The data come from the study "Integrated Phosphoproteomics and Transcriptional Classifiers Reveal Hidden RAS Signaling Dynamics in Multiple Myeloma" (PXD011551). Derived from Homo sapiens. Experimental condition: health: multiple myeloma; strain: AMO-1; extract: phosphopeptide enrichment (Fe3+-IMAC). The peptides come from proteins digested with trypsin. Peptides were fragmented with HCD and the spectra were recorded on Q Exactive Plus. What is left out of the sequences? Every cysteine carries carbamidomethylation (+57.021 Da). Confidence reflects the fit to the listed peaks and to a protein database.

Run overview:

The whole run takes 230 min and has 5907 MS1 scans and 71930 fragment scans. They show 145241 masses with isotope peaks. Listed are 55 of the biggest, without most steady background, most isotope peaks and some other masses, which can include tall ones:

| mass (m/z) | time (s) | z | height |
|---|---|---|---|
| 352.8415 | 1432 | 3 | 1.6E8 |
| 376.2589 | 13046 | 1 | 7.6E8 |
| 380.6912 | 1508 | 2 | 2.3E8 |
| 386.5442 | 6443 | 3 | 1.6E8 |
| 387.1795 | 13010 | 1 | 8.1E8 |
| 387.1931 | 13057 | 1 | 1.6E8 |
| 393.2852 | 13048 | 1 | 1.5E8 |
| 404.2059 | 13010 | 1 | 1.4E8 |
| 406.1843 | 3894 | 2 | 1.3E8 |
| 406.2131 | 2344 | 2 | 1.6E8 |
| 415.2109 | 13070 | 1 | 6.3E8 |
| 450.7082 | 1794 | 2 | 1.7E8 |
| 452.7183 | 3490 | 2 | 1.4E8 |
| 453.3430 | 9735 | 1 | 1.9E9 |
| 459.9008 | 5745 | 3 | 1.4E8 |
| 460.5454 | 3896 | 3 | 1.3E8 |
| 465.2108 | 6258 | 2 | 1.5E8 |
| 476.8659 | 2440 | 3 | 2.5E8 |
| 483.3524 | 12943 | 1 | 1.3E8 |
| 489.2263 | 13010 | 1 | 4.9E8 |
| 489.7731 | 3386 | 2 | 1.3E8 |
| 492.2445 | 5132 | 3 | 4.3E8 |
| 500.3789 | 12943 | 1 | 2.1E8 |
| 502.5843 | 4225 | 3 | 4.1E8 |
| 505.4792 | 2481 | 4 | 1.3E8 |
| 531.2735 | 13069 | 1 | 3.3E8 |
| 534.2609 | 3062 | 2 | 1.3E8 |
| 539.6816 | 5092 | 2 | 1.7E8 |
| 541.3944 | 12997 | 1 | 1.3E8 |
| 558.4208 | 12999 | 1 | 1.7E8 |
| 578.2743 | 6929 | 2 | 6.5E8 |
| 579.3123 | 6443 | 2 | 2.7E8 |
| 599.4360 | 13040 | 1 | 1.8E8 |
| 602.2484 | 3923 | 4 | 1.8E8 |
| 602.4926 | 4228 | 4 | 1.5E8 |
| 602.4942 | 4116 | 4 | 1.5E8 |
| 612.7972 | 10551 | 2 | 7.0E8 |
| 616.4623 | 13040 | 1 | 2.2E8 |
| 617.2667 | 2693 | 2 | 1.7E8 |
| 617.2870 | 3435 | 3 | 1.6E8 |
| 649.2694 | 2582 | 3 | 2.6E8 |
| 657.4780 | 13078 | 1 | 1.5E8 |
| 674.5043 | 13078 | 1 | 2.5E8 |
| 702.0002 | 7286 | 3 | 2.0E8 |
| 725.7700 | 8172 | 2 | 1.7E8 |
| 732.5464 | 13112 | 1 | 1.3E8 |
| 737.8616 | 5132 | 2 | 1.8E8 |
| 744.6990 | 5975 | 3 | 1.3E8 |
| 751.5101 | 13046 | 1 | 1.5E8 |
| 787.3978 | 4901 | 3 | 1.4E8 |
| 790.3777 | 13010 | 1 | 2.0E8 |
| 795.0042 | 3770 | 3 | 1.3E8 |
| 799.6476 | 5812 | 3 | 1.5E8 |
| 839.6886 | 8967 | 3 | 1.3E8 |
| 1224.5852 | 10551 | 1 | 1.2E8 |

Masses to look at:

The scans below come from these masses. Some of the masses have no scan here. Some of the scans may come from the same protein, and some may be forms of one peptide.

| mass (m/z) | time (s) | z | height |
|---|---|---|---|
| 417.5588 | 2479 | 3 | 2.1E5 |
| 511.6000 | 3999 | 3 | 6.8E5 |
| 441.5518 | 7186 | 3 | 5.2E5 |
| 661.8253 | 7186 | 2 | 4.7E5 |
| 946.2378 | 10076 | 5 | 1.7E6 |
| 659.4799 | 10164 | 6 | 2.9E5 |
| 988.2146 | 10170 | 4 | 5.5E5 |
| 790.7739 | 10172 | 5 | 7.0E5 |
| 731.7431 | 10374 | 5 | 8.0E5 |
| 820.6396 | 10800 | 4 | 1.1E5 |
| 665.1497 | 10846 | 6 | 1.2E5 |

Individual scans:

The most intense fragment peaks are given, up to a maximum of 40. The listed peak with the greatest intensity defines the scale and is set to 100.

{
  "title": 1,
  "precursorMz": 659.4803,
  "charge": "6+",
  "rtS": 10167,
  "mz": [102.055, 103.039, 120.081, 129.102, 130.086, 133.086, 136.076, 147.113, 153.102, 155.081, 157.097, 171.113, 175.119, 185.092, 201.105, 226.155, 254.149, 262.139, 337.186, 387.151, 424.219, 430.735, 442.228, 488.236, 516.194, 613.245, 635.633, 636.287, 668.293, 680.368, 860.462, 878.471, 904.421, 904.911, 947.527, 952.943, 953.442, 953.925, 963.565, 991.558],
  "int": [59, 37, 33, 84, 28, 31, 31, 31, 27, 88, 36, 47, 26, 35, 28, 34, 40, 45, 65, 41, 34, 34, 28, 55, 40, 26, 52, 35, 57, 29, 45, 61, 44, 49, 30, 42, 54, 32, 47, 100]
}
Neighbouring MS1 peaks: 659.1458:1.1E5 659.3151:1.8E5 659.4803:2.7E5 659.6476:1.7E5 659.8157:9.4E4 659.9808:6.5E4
What it could be: {"TPPRDLPTIPGVTSPSSDEPPMEASQSHLRNS[+79.9663]PEDK isolated at M+2": "35%", "TPPRDLPTIPGVTSPSSDEPPMEAS[+79.9663]QSHLRNSPEDK isolated at M+2": "10%", "TPPRDLPTIPGVTSPSSDEPPMEASQS[+79.9663]HLRNSPEDK isolated at M+2": "10%"}
What each peak is, taking the likeliest candidate: 147.113: y1, 262.139: y2, 488.236: y4, 668.293: y17 3+, 680.368: b6, 878.471: b8, 991.558: b9, 129.102: y1-H2O, 130.086: y1-NH3, 904.421: y16-H3PO4 2+, 952.943: y17-H3PO4 2+, 860.462: b8-H2O, 430.735: b8-H2O 2+, 171.113: a2, 963.565: a9, 254.149: int PGV, 387.151: int PSSD, 442.228: int PGVTS, 516.194: int PSSDE, 613.245: int PSSDEP, 102.055: imm(E), 953.442: y17-H3PO4 2+ iso1

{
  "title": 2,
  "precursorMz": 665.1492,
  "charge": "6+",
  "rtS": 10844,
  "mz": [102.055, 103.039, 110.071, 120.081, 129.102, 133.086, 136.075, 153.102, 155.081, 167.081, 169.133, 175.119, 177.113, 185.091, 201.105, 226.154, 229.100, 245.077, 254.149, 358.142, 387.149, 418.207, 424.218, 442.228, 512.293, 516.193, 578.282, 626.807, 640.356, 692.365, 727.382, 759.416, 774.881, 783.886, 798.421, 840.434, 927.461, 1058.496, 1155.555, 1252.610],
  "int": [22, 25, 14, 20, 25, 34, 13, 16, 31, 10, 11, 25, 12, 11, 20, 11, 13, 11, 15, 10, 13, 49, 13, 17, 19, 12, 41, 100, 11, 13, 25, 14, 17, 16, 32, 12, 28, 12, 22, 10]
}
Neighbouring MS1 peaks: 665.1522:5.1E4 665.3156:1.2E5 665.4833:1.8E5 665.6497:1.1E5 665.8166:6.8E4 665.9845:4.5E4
What it could be: {"NS[+79.9663]PVTKT[+79.9663]PPRDLPTIPGVTSPSSDEPPMEASQSHLR": "45%", "NS[+79.9663]PVTKTPPRDLPT[+79.9663]IPGVTSPSSDEPPMEASQSHLR": "15%", "NS[+79.9663]PVT[+79.9663]KTPPRDLPTIPGVTSPSSDEPPMEASQSHLR": "10%"}
What each peak is, taking the likeliest candidate: 175.119: y1, 512.293: y4, 640.356: y5, 727.382: y6, 798.421: y7, 927.461: y8, 1058.496: y9, 1155.555: y10, 578.282: y10 2+, 1252.610: y11, 626.807: y11 2+, 418.207: y11 3+, 783.886: b14-H3PO4 2+, 840.434: b15-H3PO4 2+, 155.081: int PG, 167.081: int SP-H2O, 185.091: int SP, 201.105: int PM-CO, 229.100: int PM, 245.077: int DE, 254.149: int PGV, 358.142: int PME, 387.149: int PSSD, 442.228: int PGVTS, 516.193: int PSSDE, 102.055: imm(E), 110.071: imm(H)

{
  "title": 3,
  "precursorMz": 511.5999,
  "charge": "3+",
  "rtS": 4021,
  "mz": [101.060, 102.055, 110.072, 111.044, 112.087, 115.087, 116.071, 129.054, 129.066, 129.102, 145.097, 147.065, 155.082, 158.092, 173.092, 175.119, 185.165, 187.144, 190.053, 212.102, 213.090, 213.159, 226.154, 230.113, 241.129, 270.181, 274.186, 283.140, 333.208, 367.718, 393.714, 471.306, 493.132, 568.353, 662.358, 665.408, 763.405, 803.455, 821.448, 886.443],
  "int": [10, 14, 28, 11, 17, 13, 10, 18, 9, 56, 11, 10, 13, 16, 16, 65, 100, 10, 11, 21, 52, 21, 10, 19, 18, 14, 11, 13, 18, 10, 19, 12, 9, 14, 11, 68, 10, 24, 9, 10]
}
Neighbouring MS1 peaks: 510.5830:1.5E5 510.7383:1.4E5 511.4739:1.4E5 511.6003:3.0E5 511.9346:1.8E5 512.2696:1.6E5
What it could be: {"LVGATATSS[+79.9663]PPPKAR": "95%"}
What each peak is: 175.119: y1, 471.306: y4, 568.353: y5, 665.408: y6, 333.208: y6 2+, 213.159: b2, 270.181: b3, 158.092: y1-NH3, 367.718: y7-H3PO4 2+, 185.165: a2, 129.066: int GA, 145.097: int AT-CO, 155.082: int AT-H2O, 173.092: int AT, 212.102: int GAT-H2O, 226.154: int PK, 230.113: int GAT, 112.087: imm(R-NH3)

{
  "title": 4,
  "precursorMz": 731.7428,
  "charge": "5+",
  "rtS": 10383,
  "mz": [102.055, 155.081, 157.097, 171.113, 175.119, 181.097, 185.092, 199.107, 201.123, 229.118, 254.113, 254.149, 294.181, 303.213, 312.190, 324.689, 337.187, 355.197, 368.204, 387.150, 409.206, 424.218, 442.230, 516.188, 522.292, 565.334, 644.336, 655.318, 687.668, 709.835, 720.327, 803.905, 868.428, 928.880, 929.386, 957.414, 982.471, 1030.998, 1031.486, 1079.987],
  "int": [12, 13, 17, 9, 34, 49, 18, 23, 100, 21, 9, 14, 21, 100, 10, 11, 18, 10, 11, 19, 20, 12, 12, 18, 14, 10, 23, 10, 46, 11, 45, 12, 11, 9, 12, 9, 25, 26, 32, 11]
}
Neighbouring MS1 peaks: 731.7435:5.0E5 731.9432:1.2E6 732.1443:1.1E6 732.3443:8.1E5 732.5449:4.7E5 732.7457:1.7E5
What it could be: {"DLPTIPGVTSPSSDEPPMEASQSHLRNS[+79.9663]PEDKR": "65%", "DLPTIPGVTSPSSDEPPMEASQS[+79.9663]HLRNSPEDKR": "15%", "DLPTIPGVTSPSSDEPPMEAS[+79.9663]QSHLRNSPEDKR": "5%"}
What each peak is, taking the likeliest candidate: 175.119: y1, 303.213: y2, 644.336: y5, 709.835: y11 2+, 1079.987: y18 2+, 720.327: y18 3+, 229.118: b2, 803.905: y14-H3PO4 2+, 868.428: y15-H3PO4 2+, 982.471: y17-H3PO4 2+, 1030.998: y18-H3PO4 2+, 409.206: b4-H2O, 522.292: b5-H2O, 201.123: a2, 155.081: int PG, 157.097: int GV, 171.113: int PT-CO, 181.097: int PT-H2O, 185.092: int SP, 199.107: int PT, 254.149: int PGV, 294.181: int LPT-H2O, 312.190: int LPT, 355.197: int PGVT, 387.150: int PSSD, 442.230: int PGVTS, 565.334: int PTIPGV, 102.055: imm(E)

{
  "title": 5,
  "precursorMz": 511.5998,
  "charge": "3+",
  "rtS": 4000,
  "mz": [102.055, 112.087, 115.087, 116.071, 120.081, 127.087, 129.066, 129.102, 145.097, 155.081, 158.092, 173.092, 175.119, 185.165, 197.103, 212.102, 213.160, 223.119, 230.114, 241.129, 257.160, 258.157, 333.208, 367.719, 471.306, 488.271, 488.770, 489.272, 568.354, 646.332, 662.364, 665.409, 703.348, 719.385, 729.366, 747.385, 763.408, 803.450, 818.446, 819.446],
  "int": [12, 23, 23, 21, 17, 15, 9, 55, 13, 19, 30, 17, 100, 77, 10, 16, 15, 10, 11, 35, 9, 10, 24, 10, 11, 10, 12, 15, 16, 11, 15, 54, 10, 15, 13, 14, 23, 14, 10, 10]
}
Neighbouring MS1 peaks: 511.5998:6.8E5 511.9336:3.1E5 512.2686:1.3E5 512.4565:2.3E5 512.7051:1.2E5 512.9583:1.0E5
Same precursor as scan 3 and at about the same time. The peaks in common include scan 3's b2, y1, y4, y5, y6 and y6 2+.
What it could be: {"LVGATATSS[+79.9663]PPPKAR": "80%"}
What each peak is: 175.119: y1, 471.306: y4, 568.354: y5, 665.409: y6, 333.208: y6 2+, 213.160: b2, 158.092: y1-NH3, 367.719: y7-H3PO4 2+, 185.165: a2, 129.066: int GA, 145.097: int AT-CO, 155.081: int AT-H2O, 173.092: int AT, 212.102: int GAT-H2O, 230.114: int GAT, 112.087: imm(R-NH3)

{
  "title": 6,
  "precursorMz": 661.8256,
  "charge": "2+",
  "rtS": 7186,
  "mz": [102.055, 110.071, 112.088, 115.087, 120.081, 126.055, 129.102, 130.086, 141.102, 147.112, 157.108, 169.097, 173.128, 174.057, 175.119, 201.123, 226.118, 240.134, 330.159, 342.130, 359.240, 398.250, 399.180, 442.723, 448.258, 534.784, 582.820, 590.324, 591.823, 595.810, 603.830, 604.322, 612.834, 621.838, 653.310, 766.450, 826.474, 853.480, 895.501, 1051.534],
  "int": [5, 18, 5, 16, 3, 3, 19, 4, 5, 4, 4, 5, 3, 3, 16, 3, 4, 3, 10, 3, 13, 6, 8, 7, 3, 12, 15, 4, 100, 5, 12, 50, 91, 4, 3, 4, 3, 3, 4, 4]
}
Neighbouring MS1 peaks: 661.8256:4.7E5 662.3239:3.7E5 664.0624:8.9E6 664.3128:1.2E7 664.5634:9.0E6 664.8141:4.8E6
What it could be: {"[+42.0106]-MRS[+79.9663]PVRDLAR": "99%"}
What each peak is: 175.119: y1, 359.240: y3, 174.057: b1, 330.159: b2, 157.108: y1-H2O, 448.258: y8-H3PO4 2+, 399.180: b3-H3PO4, 612.834: precursor-H3PO4 2+, 653.310: precursor-NH3 2+, 112.088: imm(R-NH3)

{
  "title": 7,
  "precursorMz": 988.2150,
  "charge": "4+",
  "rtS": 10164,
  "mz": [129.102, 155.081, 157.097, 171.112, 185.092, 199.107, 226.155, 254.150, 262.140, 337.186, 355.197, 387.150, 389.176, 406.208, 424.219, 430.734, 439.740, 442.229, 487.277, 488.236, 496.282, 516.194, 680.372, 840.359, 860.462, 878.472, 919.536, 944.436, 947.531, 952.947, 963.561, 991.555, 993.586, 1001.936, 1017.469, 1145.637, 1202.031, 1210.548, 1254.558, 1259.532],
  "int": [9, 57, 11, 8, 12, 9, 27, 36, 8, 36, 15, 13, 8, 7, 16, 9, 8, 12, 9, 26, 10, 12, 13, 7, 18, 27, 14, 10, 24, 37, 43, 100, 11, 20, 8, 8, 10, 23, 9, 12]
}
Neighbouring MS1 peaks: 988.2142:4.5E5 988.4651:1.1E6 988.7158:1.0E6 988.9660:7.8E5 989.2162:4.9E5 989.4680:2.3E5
What it could be: {"TPPRDLPTIPGVTSPSSDEPPMEASQSHLRNS[+79.9663]PEDK": "65%", "TPPRDLPTIPGVTSPSSDEPPMEASQS[+79.9663]HLRNSPEDK": "15%", "TPPRDLPTIPGVTSPSSDEPPMEAS[+79.9663]QSHLRNSPEDK": "10%"}
What each peak is, taking the likeliest candidate: 262.140: y2, 488.236: y4, 1001.936: y17 2+, 1259.532: y22 2+, 199.107: b2, 680.372: b6, 878.472: b8, 439.740: b8 2+, 991.555: b9, 496.282: b9 2+, 1145.637: b11, 129.102: y1-H2O, 952.947: y17-H3PO4 2+, 1017.469: y18-H3PO4 2+, 1210.548: y22-H3PO4 2+, 860.462: b8-H2O, 430.734: b8-H2O 2+, 487.277: b9-H2O 2+, 171.112: a2, 963.561: a9, 155.081: int PG, 157.097: int GV, 185.092: int SP, 254.150: int PGV, 355.197: int PGVT, 387.150: int PSSD, 442.229: int PGVTS, 516.194: int PSSDE

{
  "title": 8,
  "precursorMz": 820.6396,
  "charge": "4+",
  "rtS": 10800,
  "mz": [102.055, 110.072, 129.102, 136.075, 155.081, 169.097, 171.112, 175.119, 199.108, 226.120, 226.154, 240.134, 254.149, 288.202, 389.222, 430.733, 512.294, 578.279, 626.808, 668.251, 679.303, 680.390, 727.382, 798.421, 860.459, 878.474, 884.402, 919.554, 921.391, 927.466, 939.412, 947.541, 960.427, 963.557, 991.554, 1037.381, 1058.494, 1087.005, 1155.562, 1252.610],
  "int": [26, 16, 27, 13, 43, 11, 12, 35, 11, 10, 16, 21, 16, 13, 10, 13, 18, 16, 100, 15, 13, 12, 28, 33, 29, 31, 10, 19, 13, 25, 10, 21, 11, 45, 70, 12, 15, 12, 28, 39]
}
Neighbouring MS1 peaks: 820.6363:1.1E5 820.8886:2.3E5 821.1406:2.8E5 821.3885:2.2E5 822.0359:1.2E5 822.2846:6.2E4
What it could be: {"TPPRDLPTIPGVTS[+79.9663]PSSDEPPMEASQSHLR": "75%", "TPPRDLPTIPGVT[+79.9663]SPSSDEPPMEASQSHLR": "10%"}
What each peak is, taking the likeliest candidate: 175.119: y1, 288.202: y2, 512.294: y4, 727.382: y6, 798.421: y7, 927.466: y8, 1058.494: y9, 1155.562: y10, 578.279: y10 2+, 1252.610: y11, 626.808: y11 2+, 884.402: y16 2+, 199.108: b2, 878.474: b8, 991.554: b9, 860.459: b8-H2O, 430.733: b8-H2O 2+, 171.112: a2, 963.557: a9, 155.081: int PG, 254.149: int PGV, 102.055: imm(E), 110.072: imm(H)

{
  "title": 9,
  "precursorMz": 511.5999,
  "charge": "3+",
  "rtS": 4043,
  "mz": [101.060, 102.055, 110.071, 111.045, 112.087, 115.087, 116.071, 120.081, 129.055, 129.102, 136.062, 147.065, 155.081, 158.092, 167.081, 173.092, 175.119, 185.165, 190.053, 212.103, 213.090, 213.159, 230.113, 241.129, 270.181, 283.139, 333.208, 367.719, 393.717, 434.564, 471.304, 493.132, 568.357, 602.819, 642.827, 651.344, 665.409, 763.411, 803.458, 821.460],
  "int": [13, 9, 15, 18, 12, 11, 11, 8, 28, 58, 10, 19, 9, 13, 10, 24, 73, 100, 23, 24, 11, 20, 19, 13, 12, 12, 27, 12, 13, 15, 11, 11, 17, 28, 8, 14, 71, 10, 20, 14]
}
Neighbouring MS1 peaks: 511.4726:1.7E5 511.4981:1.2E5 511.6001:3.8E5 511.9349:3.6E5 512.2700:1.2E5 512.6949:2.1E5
Same precursor as scan 3 and at about the same time. The peaks in common include scan 3's b2, b3, y1, y4, y5, y6 and y6 2+.
What it could be: {"LVGATATSS[+79.9663]PPPKAR": "95%"}
What each peak is: 175.119: y1, 471.304: y4, 568.357: y5, 665.409: y6, 333.208: y6 2+, 213.159: b2, 270.181: b3, 158.092: y1-NH3, 367.719: y7-H3PO4 2+, 821.460: y8-H3PO4, 185.165: a2, 155.081: int AT-H2O, 173.092: int AT, 212.103: int GAT-H2O, 230.113: int GAT, 112.087: imm(R-NH3)

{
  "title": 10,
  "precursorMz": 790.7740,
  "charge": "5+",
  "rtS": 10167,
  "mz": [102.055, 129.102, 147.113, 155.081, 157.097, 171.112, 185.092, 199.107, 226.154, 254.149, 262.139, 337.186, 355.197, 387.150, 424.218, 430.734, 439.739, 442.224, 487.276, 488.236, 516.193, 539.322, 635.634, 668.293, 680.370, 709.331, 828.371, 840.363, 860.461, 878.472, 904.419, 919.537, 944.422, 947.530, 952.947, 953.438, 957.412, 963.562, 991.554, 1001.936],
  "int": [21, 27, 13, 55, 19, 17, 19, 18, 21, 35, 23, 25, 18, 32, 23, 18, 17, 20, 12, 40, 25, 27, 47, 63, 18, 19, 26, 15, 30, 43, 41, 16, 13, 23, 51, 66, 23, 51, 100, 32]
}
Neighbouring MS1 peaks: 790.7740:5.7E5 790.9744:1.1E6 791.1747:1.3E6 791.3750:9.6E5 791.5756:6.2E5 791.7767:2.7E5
What it could be: {"TPPRDLPTIPGVTSPSSDEPPMEASQSHLRNS[+79.9663]PEDK": "60%", "TPPRDLPTIPGVTSPSSDEPPMEAS[+79.9663]QSHLRNSPEDK": "15%", "TPPRDLPTIPGVTSPSSDEPPMEASQS[+79.9663]HLRNSPEDK": "15%"}
What each peak is, taking the likeliest candidate: 147.113: y1, 262.139: y2, 488.236: y4, 1001.936: y17 2+, 668.293: y17 3+, 199.107: b2, 680.370: b6, 878.472: b8, 439.739: b8 2+, 991.554: b9, 129.102: y1-H2O, 904.419: y16-H3PO4 2+, 952.947: y17-H3PO4 2+, 860.461: b8-H2O, 430.734: b8-H2O 2+, 487.276: b9-H2O 2+, 171.112: a2, 963.562: a9, 155.081: int PG, 157.097: int GV, 185.092: int SP, 254.149: int PGV, 355.197: int PGVT, 387.150: int PSSD, 516.193: int PSSDE, 102.055: imm(E)

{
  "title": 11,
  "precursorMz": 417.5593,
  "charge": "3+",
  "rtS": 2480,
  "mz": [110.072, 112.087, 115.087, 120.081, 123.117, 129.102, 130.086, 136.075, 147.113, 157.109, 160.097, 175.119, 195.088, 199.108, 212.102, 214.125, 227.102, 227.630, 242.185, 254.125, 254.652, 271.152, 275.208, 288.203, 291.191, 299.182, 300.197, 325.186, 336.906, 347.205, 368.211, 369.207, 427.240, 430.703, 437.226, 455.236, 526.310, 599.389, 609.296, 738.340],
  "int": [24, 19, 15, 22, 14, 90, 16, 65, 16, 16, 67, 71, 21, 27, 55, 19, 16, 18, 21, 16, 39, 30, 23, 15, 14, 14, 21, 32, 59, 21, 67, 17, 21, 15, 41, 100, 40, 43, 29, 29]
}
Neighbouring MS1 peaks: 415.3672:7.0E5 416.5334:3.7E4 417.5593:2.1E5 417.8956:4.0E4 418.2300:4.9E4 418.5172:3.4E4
What it could be: {"RAAS[+79.9663]SVPNLKK": "70%", "RAASS[+79.9663]VPNLKK": "25%"}
What each peak is, taking the likeliest candidate: 147.113: y1, 275.208: y2, 599.389: y5, 300.197: y5 2+, 299.182: b3, 129.102: y1-H2O, 130.086: y1-NH3, 455.236: b5-H3PO4, 325.186: int PNL, 112.087: imm(R-NH3)

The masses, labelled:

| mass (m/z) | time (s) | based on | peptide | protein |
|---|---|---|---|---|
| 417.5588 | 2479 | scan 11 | RAAS[+79.9663]SVPNLKK (site uncertain) | MAP1S |
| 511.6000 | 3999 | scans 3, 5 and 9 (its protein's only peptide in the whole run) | LVGATATSS[+79.9663]PPPKAR | FYTTD1 (rests on one peptide) |
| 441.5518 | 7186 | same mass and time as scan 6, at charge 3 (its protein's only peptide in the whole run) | [+42.0106]-MRS[+79.9663]PVRDLAR | SLC17A5 (rests on one peptide) |
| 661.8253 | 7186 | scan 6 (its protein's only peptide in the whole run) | [+42.0106]-MRS[+79.9663]PVRDLAR | SLC17A5 (rests on one peptide) |
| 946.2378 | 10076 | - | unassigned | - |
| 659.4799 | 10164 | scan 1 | TPPRDLPTIPGVTSPSSDEPPMEASQSHLRNS[+79.9663]PEDK isolated at M+2 (only a guess) | EIF4EBP1, if the peptide is right |
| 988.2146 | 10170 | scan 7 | TPPRDLPTIPGVTSPSSDEPPMEASQSHLRNS[+79.9663]PEDK (site uncertain) | EIF4EBP1 |
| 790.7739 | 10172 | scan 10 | TPPRDLPTIPGVTSPSSDEPPMEASQSHLRNS[+79.9663]PEDK (site uncertain) | EIF4EBP1 |
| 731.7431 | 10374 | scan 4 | DLPTIPGVTSPSSDEPPMEASQSHLRNS[+79.9663]PEDKR (site uncertain) | EIF4EBP1 |
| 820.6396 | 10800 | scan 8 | TPPRDLPTIPGVTS[+79.9663]PSSDEPPMEASQSHLR (site uncertain) | EIF4EBP1 |
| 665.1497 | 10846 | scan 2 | NS[+79.9663]PVTKT[+79.9663]PPRDLPTIPGVTSPSSDEPPMEASQSHLR (only a guess) | EIF4EBP1, if the peptide is right |

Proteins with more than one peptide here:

- Scans 4, 7, 8 and 10: 3 peptides of Eukaryotic translation initiation factor 4E-binding protein 1 (EIF4EBP1, Q13541). These scans cover residues 70-106 of its 118 residues. Scans 1 and 2 may belong here too.